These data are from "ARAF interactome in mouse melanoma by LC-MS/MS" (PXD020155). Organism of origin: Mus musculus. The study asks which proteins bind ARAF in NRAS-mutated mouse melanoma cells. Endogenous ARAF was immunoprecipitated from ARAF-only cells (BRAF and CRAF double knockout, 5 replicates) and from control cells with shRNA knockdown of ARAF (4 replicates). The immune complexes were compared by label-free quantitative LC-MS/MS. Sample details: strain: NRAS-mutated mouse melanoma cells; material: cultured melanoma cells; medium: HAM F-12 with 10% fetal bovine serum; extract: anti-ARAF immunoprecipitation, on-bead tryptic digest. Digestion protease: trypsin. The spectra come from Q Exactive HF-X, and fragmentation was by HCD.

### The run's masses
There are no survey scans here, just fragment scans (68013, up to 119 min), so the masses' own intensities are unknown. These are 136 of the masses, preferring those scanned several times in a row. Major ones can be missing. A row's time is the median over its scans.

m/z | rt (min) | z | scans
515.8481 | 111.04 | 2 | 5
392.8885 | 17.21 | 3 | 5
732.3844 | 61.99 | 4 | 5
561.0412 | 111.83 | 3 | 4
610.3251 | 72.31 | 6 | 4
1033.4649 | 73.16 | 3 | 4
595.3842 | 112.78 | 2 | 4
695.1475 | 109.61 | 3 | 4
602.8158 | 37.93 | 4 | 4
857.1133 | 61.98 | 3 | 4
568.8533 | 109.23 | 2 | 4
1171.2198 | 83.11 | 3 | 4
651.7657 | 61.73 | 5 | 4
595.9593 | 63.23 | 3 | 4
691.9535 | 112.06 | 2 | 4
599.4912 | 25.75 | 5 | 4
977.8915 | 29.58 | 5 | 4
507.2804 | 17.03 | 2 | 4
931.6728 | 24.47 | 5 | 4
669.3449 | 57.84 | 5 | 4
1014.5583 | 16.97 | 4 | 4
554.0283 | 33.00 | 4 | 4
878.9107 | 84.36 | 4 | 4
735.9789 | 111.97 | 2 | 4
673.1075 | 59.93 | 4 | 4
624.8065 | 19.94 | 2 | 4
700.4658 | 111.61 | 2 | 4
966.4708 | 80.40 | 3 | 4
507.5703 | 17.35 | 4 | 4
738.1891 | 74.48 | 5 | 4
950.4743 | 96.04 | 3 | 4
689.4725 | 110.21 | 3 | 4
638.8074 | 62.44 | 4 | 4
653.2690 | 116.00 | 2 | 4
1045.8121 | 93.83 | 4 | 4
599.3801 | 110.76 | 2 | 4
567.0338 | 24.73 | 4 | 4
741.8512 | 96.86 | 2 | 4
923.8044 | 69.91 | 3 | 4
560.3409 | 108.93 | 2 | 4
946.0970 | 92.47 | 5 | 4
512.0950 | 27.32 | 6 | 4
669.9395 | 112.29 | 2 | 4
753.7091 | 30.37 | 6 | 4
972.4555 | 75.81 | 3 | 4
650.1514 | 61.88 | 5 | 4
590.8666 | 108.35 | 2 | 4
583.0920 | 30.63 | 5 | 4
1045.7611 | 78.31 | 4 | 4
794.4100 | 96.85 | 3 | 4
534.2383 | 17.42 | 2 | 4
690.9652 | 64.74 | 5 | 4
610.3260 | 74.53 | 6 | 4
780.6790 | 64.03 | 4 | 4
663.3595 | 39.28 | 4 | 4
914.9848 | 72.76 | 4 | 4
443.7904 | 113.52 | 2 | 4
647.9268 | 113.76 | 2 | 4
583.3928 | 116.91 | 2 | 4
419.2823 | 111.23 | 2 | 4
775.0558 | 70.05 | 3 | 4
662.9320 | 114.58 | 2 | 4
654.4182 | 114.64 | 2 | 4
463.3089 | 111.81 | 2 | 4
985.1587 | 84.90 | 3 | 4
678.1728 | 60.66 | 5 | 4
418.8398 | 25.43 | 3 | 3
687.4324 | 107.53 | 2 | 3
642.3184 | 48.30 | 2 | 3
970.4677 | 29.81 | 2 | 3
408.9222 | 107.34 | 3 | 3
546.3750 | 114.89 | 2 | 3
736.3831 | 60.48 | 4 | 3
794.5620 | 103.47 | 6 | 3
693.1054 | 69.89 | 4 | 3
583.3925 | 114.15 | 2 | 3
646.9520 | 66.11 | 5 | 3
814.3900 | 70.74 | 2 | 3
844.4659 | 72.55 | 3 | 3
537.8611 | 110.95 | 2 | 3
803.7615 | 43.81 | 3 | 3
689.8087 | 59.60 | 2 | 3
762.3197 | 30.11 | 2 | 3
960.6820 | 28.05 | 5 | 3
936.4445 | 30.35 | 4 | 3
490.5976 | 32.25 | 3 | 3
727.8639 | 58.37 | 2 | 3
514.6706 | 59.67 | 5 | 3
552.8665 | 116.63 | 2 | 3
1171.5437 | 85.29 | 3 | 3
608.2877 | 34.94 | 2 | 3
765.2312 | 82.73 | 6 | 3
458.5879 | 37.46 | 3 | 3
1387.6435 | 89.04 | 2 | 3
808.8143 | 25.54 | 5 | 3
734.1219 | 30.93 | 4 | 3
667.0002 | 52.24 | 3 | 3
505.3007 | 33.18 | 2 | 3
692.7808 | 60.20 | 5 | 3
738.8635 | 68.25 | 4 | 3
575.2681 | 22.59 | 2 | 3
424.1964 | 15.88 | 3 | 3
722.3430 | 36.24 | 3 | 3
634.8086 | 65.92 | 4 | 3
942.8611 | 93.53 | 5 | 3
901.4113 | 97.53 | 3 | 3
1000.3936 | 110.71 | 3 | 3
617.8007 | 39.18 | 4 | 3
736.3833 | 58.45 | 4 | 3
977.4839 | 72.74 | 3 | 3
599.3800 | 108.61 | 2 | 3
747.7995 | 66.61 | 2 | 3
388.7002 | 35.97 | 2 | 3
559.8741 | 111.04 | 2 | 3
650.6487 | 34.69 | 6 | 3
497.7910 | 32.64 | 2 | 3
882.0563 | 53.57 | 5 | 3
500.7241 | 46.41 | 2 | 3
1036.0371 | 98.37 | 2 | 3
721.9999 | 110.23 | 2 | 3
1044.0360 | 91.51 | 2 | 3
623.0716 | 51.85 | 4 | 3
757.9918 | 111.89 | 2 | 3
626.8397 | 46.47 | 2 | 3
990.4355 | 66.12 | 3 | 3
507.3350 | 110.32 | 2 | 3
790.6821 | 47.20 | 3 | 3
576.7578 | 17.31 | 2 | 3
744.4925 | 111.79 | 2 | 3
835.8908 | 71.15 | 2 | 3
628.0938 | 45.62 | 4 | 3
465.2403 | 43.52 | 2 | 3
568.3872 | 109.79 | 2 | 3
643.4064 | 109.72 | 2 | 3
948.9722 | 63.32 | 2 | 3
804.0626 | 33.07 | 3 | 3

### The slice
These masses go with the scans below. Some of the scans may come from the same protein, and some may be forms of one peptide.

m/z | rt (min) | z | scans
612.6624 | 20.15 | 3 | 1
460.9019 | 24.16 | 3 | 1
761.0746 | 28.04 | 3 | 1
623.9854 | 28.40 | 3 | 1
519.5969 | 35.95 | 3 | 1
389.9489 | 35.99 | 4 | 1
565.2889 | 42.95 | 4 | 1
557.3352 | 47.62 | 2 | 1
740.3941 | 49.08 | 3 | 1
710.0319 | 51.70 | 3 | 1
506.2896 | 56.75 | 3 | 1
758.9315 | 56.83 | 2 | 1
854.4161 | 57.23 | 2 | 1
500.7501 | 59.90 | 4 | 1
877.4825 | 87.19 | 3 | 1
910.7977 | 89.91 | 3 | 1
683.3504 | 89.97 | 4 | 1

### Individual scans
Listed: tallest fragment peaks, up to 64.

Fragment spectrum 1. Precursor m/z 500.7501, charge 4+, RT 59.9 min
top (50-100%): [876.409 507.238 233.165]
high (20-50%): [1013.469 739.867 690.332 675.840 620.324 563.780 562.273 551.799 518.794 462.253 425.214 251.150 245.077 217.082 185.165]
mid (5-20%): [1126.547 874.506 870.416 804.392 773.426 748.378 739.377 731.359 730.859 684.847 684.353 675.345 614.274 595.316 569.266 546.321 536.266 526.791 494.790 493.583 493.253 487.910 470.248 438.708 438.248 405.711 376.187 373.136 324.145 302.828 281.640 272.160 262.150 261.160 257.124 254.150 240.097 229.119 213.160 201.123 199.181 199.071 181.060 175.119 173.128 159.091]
Proposed sequence: FIDEQQILHWQHYSR
Confidence: almost certain
Protein: Mediator of RNA polymerase II transcription subunit 31 (Med31, Q9CXU1)
Annotated peaks: immonium W at 159.09, y1 at 175.12, int(ID-CO) at 201.12, int(DE-CO) at 217.08, int(ID) at 229.12, a2 at 233.17, int(DE) at 245.08, int(LH) at 251.15, int(QQ) at 257.12, b2 at 261.16, y2 at 262.15, y4++ at 281.64, int(HW) at 324.15, int(DEQ) at 373.14, b3 at 376.19, y3 at 425.21, y6++ at 438.71, y7++ at 507.24, y4 at 562.27, y8++ at 563.78, y9++ at 620.32, y10-H2O++ at 675.35, y10-NH3++ at 675.84, y10++ at 684.35, y5 at 690.33, y11-H2O++ at 739.38, y11-NH3++ at 739.87, y11++ at 748.38, y12-NH3++ at 804.39, y13++ at 870.42, y6 at 876.41, y7 at 1013.47, y8 at 1126.55

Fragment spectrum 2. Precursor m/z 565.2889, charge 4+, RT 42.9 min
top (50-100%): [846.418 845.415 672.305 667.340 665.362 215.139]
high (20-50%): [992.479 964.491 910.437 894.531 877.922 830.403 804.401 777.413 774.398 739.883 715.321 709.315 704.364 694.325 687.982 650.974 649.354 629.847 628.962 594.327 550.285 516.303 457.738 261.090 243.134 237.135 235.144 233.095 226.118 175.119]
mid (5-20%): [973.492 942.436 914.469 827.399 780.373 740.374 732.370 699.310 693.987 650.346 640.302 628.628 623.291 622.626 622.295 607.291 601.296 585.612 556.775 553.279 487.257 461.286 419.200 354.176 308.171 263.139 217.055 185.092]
Proposed sequence: unidentified

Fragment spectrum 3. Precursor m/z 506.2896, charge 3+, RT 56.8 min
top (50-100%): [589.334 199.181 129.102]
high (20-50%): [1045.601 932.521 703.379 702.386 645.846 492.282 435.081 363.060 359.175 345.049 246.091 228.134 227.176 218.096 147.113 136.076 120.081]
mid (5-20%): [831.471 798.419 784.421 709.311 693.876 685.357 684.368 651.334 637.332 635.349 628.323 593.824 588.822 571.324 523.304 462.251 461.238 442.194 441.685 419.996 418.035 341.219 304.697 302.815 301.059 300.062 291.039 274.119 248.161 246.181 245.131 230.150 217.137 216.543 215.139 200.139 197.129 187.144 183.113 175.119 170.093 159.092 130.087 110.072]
Proposed sequence: ILNMLTKNPPFTK
Confidence: almost certain
Protein: Transcription initiation factor TFIID subunit 2 (Taf2, Q8C176)
Annotated peaks: immonium F at 120.08, y1-H2O at 129.10, y1-NH3 at 130.09, y1 at 147.11, int(LT-CO) at 187.14, int(LT-H2O) at 197.13, a2 at 199.18, int(LN-CO) at 200.14, int(LT) at 215.14, int(ML-CO) at 217.14, int(NM-CO) at 218.10, b2 at 227.18, int(LN) at 228.13, y2-H2O at 230.15, int(ML) at 245.13, int(NM) at 246.09, y2 at 248.16, b3 at 341.22, int(LNM) at 359.18, y4 at 492.28, y9++ at 523.30, y5-H2O at 571.32, y10++ at 588.82, y5 at 589.33, b11++ at 635.35, y11-NH3++ at 637.33, y11++ at 645.85, y12-NH3++ at 693.88, y12++ at 702.39, y6 at 703.38, y7 at 831.47, y8 at 932.52, y9 at 1045.60

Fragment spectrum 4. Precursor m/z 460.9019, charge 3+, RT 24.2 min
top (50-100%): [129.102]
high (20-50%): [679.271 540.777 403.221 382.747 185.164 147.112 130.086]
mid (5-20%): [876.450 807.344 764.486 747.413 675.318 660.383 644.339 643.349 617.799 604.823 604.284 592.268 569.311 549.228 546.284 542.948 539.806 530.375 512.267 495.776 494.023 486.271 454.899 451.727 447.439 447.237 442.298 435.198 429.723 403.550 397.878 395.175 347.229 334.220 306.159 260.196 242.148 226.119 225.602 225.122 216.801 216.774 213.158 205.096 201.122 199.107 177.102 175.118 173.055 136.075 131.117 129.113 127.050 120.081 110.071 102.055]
Proposed sequence: GDKGFESPRPYK
Confidence: almost certain
Protein: Transcription initiation factor TFIID subunit 2 (Taf2, Q8C176)
Annotated peaks: immonium E at 102.06, immonium F at 120.08, y1-H2O at 129.10, immonium R at 129.11, y1-NH3 at 130.09, immonium Y at 136.08, y1 at 147.11, b2 at 173.06, y10+++ at 403.55, y7-H2O++ at 429.72, precursor-H2O+++ at 454.90, y8++ at 512.27, y9++ at 540.78, y10++ at 604.82, b11++ at 617.80, y5-NH3 at 643.35, y5 at 660.38, y6 at 747.41, y7 at 876.45

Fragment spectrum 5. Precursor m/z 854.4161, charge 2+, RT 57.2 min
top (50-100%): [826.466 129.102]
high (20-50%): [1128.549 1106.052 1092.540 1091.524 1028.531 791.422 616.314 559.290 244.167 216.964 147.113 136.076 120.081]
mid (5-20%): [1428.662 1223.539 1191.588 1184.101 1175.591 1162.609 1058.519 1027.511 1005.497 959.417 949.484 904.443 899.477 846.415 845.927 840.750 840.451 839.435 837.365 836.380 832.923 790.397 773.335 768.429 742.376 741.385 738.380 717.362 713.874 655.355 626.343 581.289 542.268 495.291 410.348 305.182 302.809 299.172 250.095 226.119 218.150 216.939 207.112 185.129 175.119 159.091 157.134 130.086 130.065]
Proposed sequence: IANSMVSTWTGPPAM[Oxidation]K picked at isotope +1
Confidence: more likely than not
Could also be: IANSMVSTWTGP[Oxidation]PAMK picked at isotope +1 - less likely; IANSMVSTWTGPP[Oxidation]AMK picked at isotope +1 - less likely
The peaks do not settle the modification site.
Protein: Transcription initiation factor TFIID subunit 2 (Taf2, Q8C176)
Annotated peaks under the best match: y1-H2O at 129.10, y1-NH3 at 130.09, y1 at 147.11, a2 at 157.13, immonium W at 159.09, b2 at 185.13, b3 at 299.17, y5-CH4SO at 495.29, y5-NH3 at 542.27, y5 at 559.29, b6 at 616.31, y7 at 717.36, b10 at 1091.52

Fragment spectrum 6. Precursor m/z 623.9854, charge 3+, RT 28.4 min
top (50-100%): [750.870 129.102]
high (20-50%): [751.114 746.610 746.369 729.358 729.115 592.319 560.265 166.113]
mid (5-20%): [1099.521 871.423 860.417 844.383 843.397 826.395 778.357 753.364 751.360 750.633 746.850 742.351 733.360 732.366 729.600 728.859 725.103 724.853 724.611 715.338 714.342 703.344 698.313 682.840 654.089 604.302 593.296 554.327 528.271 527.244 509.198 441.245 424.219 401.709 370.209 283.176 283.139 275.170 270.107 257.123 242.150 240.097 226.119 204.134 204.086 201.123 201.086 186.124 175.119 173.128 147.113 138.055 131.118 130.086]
Proposed sequence: LQQALAEQQQQNNTAGK
Confidence: almost certain
Protein: Mediator of RNA polymerase II transcription subunit 31 (Med31, Q9CXU1)
Annotated peaks: y1-H2O at 129.10, y1-NH3 at 130.09, y1 at 147.11, y2-H2O at 186.12, y2 at 204.13, b2 at 242.15, y3 at 275.17, b3 at 370.21, b4-NH3 at 424.22, b4 at 441.25, b5 at 554.33, y6 at 604.30, y7-H2O at 714.34, y7-NH3 at 715.34, y7 at 732.37, y14-NH3++ at 742.35, y14++ at 750.87, y8-NH3 at 843.40, y8 at 860.42, y10-NH3 at 1099.52

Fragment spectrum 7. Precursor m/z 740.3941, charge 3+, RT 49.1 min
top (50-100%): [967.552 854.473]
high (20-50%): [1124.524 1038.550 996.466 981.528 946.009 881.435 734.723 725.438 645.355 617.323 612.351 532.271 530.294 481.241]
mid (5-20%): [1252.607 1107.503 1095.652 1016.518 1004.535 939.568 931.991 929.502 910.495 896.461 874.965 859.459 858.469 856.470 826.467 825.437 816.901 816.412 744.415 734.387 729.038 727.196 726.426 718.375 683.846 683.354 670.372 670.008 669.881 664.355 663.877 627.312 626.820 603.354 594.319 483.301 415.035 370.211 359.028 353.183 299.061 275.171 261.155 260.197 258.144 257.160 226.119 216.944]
Proposed sequence: RNVLELEIKQDYTSPGTQK
Confidence: almost certain
Protein: Transcription initiation factor TFIID subunit 2 (Taf2, Q8C176)
Annotated peaks: y2-H2O at 257.16, y2-NH3 at 258.14, y2 at 275.17, b4 at 483.30, y5 at 530.29, b10-H2O++ at 603.35, b5 at 612.35, y6 at 617.32, y11++ at 626.82, b11++ at 669.88, y12++ at 683.35, y7 at 718.38, b6 at 725.44, precursor-H2O+++ at 734.39, precursor-NH3+++ at 734.72, b7 at 854.47, y8 at 881.44, a8 at 939.57, b8 at 967.55, y9 at 996.47, b9 at 1095.65, y10-NH3 at 1107.50, y10 at 1124.52, y11 at 1252.61

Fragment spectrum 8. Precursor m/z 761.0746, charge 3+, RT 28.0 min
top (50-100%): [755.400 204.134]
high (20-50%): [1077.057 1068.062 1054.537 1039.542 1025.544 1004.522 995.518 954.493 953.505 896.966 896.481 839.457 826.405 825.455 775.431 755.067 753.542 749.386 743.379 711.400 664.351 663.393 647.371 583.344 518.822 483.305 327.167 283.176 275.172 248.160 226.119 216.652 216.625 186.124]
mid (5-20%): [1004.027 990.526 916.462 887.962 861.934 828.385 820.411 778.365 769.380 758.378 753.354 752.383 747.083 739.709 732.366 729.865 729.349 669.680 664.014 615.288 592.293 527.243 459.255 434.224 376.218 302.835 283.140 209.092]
Against scan 6, the neutral mass is about 411.27 Da heavier. Shared peaks include that scan's y2, y3 and y7.
Proposed sequence: RVRLQQALAEQQQQNNTAGK
Confidence: almost certain
Protein: Mediator of RNA polymerase II transcription subunit 31 (Med31, Q9CXU1)
Annotated peaks: y2-H2O at 186.12, y2 at 204.13, y3 at 275.17, y4 at 376.22, b8++ at 483.31, b9++ at 518.82, b10++ at 583.34, b11++ at 647.37, b12++ at 711.40, y7 at 732.37, precursor-H2O+++ at 755.07, precursor-NH3+++ at 755.40, b13++ at 775.43, b14++ at 839.46, b15-NH3++ at 887.96, b15++ at 896.48, b16++ at 953.51, b17-NH3++ at 995.52, b17++ at 1004.03, y18-H2O++ at 1004.52, b18++ at 1039.54, y19-NH3++ at 1054.54, b19++ at 1068.06

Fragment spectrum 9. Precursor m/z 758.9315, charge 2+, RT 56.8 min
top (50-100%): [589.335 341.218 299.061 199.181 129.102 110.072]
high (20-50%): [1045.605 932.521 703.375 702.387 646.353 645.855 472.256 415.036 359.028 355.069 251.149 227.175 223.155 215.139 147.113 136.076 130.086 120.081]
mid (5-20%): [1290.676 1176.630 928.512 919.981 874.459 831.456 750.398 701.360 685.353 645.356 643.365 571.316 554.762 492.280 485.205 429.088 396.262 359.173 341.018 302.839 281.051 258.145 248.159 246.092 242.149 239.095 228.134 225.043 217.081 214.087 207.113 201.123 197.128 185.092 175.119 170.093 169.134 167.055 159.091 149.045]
Same neutral mass as scan 3, in a different charge state and at about the same time. Recurring here: scan 3's y4, y5, y6, y7, y8, y9, y11++ and y12++.
Proposed sequence: ILNMLTKNPPFTK
Confidence: almost certain
Protein: Transcription initiation factor TFIID subunit 2 (Taf2, Q8C176)
Annotated peaks: immonium F at 120.08, y1-H2O at 129.10, y1-NH3 at 130.09, y1 at 147.11, int(LT-H2O) at 197.13, a2 at 199.18, int(LT) at 215.14, b2 at 227.18, int(LN) at 228.13, int(NM) at 246.09, y2 at 248.16, b3 at 341.22, int(LNM) at 359.17, b4 at 472.26, y4 at 492.28, y5-H2O at 571.32, y5 at 589.34, y11++ at 645.86, y11++ iso1 at 646.35, y6-H2O at 685.35, y12++ at 702.39, y6 at 703.38, y7 at 831.46, b8 at 928.51, y8 at 932.52, y9 at 1045.61, y10 at 1176.63, y11 at 1290.68

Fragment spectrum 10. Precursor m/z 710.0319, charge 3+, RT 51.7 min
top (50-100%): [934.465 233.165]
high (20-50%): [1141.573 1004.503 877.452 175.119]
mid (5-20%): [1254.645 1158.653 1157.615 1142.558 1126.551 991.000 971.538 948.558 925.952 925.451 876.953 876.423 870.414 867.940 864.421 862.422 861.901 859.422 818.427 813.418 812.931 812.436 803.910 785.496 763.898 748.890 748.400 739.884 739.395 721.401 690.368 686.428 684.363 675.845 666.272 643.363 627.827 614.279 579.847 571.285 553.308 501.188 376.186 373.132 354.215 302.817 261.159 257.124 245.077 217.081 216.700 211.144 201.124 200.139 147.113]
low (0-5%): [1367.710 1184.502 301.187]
Against scan 1, this peptide measures about 128.10 Da heavier. The peaks in common include that scan's b2 and b3. Moved by the same mass: that scan's y3 to 553.31 (y4 here), y4 to 690.37 (y5 here), y5 to 818.43 (y6 here), y6 to 1004.50 (y7 here), y7 to 1141.57 (y8 here).
Proposed sequence: FIDEQQILHWQHYSRK
Confidence: almost certain
Protein: Mediator of RNA polymerase II transcription subunit 31 (Med31, Q9CXU1)
Annotated peaks: y1 at 147.11, int(DE-CO) at 217.08, a2 at 233.17, int(DE) at 245.08, int(QQ) at 257.12, b2 at 261.16, int(DEQ) at 373.13, b3 at 376.19, y4 at 553.31, y8++ at 571.29, y9++ at 627.83, y10++ at 684.36, y5 at 690.37, y11-H2O++ at 739.40, y11-NH3++ at 739.88, y11++ at 748.40, y12-NH3++ at 803.91, y12++ at 812.44, y12++ iso1 at 812.93, y6 at 818.43, y13-H2O++ at 867.94, y13++ at 876.95, y13++ iso1 at 877.45, y14-H2O++ at 925.45, y14-NH3++ at 925.95, y14++ at 934.47, y15++ at 991.00, y7 at 1004.50, y8 at 1141.57, y9 at 1254.65

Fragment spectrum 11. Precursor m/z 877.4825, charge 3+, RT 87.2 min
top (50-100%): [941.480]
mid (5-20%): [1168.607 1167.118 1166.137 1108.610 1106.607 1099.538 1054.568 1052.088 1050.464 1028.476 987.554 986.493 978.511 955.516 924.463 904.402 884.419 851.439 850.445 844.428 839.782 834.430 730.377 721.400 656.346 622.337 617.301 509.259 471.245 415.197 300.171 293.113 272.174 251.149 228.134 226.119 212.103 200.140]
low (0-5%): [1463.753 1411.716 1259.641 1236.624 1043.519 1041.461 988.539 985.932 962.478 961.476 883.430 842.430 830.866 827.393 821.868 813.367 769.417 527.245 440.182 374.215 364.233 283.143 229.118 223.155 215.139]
Proposed sequence: IWDLEGKIIVDELKQEVISTSSK
Confidence: almost certain
Protein: Small ribosomal subunit protein RACK1 (Rack1, P68040)
Annotated peaks: a2 at 272.17, b2 at 300.17, b3 at 415.20, y5 at 509.26, y6 at 622.34, y7 at 721.40, y22+++ at 839.78, b7 at 842.43, y8 at 850.45, b8 at 955.52, y9-NH3 at 961.48, y9-NH3 iso1 at 962.48, y9 at 978.51, y18++ at 987.55, y19++ at 1052.09, y10 at 1106.61, y20++ at 1108.61, y21++ at 1166.14, y13 at 1463.75

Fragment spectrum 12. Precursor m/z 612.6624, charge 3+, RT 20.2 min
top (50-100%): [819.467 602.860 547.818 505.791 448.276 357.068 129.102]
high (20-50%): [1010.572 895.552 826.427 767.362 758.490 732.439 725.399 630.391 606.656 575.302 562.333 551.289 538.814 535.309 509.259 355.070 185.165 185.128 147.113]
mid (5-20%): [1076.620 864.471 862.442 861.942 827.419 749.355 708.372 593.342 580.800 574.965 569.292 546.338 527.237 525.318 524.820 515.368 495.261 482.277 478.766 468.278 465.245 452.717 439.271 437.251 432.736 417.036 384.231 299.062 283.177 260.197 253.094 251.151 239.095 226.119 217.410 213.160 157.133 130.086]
Proposed sequence: LASDHKDIHSSVSRVGK
Confidence: almost certain
Protein: E3 ubiquitin-protein ligase RMND5A (Rmnd5a, Q80YQ8) (or a close relative)
Annotated peaks: y1-H2O at 129.10, y1-NH3 at 130.09, y1 at 147.11, a2 at 157.13, b2 at 185.13, y9++ at 478.77, b9++ at 509.26, y10++ at 535.31, y5 at 546.34, y15+++ at 551.29, y16+++ at 574.97, y16+++ iso1 at 575.30, precursor-H2O+++ at 606.66, y13++ at 725.40, y7 at 732.44, b7-H2O at 749.36, b7 at 767.36, y8 at 819.47, y15++ at 826.43, y16++ at 861.94, b8-H2O at 862.44

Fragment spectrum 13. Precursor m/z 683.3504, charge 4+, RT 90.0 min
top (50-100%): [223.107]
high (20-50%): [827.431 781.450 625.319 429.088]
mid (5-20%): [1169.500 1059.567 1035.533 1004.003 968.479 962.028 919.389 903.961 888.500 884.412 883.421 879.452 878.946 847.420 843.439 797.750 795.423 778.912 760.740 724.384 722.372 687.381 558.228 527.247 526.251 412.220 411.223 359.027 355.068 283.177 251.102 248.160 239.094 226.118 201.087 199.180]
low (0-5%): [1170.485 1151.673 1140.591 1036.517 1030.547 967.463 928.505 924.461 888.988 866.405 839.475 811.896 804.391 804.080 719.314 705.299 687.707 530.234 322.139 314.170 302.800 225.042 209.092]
Proposed sequence: SYAEYGHFVDIRIAALEAVVDYTK
Confidence: almost certain
Protein: Transcription initiation factor TFIID subunit 2 (Taf2, Q8C176)
Annotated peaks: int(AE) at 201.09, a2 at 223.11, y2 at 248.16, b2 at 251.10, int(ALE) at 314.17, b3 at 322.14, y3 at 411.22, y4 at 526.25, y5 at 625.32, y18+++ at 687.38, y6 at 724.38, y20+++ at 760.74, y14++ at 781.45, y7 at 795.42, b14++ at 811.90, y22+++ at 827.43, b15++ at 847.42, y16++ at 888.50, b16++ at 903.96, y8 at 924.46, y17++ at 962.03, b17++ at 968.48, b18++ at 1004.00, y18++ at 1030.55, y20++ at 1140.59, b10 at 1169.50

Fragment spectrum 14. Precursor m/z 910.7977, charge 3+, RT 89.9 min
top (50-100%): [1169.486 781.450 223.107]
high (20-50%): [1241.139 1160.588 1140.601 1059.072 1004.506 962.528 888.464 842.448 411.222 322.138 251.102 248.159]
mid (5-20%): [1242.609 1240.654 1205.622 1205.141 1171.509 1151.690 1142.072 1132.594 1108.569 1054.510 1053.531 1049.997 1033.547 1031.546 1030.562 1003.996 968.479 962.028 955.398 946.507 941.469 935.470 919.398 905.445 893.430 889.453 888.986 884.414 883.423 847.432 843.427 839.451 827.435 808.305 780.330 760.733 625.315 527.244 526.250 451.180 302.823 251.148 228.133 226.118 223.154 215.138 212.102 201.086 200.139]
Same neutral mass as scan 13, in a different charge state and at about the same time. Shared peaks include that scan's y3, y4, y5, y14++, y17++, y18++, y20++ and y22+++.
Proposed sequence: SYAEYGHFVDIRIAALEAVVDYTK
Confidence: almost certain
Protein: Transcription initiation factor TFIID subunit 2 (Taf2, Q8C176)
Annotated peaks: int(AE) at 201.09, a2 at 223.11, y2 at 248.16, b2 at 251.10, b3 at 322.14, y3 at 411.22, b4 at 451.18, y4 at 526.25, y5 at 625.32, y14++ at 781.45, y22+++ at 827.44, b8 at 955.40, y17++ at 962.03, y17++ iso1 at 962.53, b17++ at 968.48, b18++ at 1004.00, b18++ iso1 at 1004.51, y18++ at 1030.56, b19++ at 1053.53, y19++ at 1059.07, y10 at 1108.57, y20++ at 1140.60, b21++ at 1160.59, b10 at 1169.49, y22++ at 1240.65

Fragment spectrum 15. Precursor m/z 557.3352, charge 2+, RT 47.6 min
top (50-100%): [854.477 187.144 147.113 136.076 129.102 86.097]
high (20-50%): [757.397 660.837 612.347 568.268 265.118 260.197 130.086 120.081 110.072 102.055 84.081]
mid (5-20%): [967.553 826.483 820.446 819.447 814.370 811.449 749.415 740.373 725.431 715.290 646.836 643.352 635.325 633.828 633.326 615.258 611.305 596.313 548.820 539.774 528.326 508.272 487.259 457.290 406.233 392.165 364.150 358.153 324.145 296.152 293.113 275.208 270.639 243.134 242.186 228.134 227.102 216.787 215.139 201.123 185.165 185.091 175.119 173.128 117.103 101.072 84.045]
Compared with scan 7, the neutral mass is about 1105.50 Da lighter. Shared peaks include scan 7's b5, b6, b7 and b8.
Proposed sequence: RNVLELEIK
Confidence: highly likely
Protein: Transcription initiation factor TFIID subunit 2 (Taf2, Q8C176)
Annotated peaks: immonium E-H2O at 84.05, immonium K-NH3 at 84.08, immonium L/I at 86.10, immonium E at 102.06, y1-H2O at 129.10, y1-NH3 at 130.09, y1 at 147.11, y2-H2O at 242.19, y2 at 260.20, precursor-NH3++ at 548.82, b5 at 612.35, b6 at 725.43, a7 at 826.48, b7 at 854.48, b8 at 967.55
Likely also present: HWPFM[Oxidation]VVNDAGRPK (3+), giving b2 at 324.15, y4 at 457.29, y5 at 528.33, b4 at 568.27, y6 at 643.35, y7 at 757.40, b6 at 814.37

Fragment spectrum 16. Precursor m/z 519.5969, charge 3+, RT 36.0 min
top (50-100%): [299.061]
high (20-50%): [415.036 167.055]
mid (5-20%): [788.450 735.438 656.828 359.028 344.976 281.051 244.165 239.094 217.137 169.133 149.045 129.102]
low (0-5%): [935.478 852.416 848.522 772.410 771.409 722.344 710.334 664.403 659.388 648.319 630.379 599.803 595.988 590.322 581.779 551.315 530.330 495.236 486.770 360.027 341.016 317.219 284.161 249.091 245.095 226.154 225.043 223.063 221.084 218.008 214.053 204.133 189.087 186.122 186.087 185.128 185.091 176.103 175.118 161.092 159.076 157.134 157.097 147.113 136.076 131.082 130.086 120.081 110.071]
Proposed sequence: LMNSGTAHDWRLR
Confidence: highly likely
Protein: Transcription initiation factor TFIID subunit 2 (Taf2, Q8C176)
Annotated peaks: immonium H at 110.07, y1 at 175.12, a2 at 217.14, y10++ at 599.80, y4 at 630.38, y11-NH3++ at 648.32, y11++ at 656.83, y12++ at 722.34
Likely also present: STIAIEKFK (2+), giving y1 at 147.11, b2 at 189.09, y4 at 551.32, y5 at 664.40, y6 at 735.44, y7 at 848.52

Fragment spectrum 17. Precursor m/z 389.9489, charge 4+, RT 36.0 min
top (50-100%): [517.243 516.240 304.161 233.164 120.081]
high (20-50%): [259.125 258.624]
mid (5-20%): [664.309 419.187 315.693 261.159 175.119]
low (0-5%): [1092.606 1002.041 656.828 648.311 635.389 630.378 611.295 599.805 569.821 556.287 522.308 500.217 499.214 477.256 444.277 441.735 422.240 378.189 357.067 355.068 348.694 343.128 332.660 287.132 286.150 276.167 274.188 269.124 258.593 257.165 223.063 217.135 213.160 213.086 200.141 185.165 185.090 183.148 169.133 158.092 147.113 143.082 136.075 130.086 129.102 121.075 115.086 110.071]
Same neutral mass as scan 16, in a different charge state and at about the same time. The peaks in common include that scan's y1, y4, y10++ and y11++.
Proposed sequence: LMNSGTAHDWRLR
Confidence: highly likely
Protein: Transcription initiation factor TFIID subunit 2 (Taf2, Q8C176)
Annotated peaks: immonium H at 110.07, y1-NH3 at 158.09, y1 at 175.12, a2 at 217.14, y4++ at 315.69, y6++ at 441.74, y7++ at 477.26, y9++ at 556.29, y10++ at 599.81, y4 at 630.38, y11-NH3++ at 648.31, y11++ at 656.83

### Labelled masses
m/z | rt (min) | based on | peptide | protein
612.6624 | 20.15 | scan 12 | LASDHKDIHSSVSRVGK | Rmnd5a (or a close relative)
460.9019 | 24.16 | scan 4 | GDKGFESPRPYK | Taf2
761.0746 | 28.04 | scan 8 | RVRLQQALAEQQQQNNTAGK | Med31
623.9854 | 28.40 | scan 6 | LQQALAEQQQQNNTAGK | Med31
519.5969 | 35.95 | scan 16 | LMNSGTAHDWRLR | Taf2
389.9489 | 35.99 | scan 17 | LMNSGTAHDWRLR | Taf2
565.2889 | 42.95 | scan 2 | not assigned | -
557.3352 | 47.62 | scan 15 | RNVLELEIK | Taf2
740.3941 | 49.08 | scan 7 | RNVLELEIKQDYTSPGTQK | Taf2
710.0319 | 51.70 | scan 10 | FIDEQQILHWQHYSRK | Med31
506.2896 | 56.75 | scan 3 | ILNMLTKNPPFTK | Taf2
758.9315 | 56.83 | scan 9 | ILNMLTKNPPFTK | Taf2
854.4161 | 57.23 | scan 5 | IANSMVSTWTGPPAM[Oxidation]K picked at isotope +1 (site uncertain) | Taf2
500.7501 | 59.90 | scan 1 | FIDEQQILHWQHYSR | Med31
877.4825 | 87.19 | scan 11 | IWDLEGKIIVDELKQEVISTSSK | Rack1
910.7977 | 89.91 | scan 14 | SYAEYGHFVDIRIAALEAVVDYTK | Taf2
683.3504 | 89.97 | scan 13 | SYAEYGHFVDIRIAALEAVVDYTK | Taf2

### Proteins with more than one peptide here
- Scans 1, 6, 8 and 10: 4 peptides of Mediator of RNA polymerase II transcription subunit 31 (Med31, Q9CXU1). These scans cover residues 96-131 of its 131 residues.
- Scans 3, 4, 5, 7, 9, 13, 14, 15, 16 and 17: 7 peptides of Transcription initiation factor TFIID subunit 2 (Taf2, Q8C176). These scans cover residues 6-17, 531-549, 695-710, 866-889, 916-928 and 946-958 of its 1104 residues.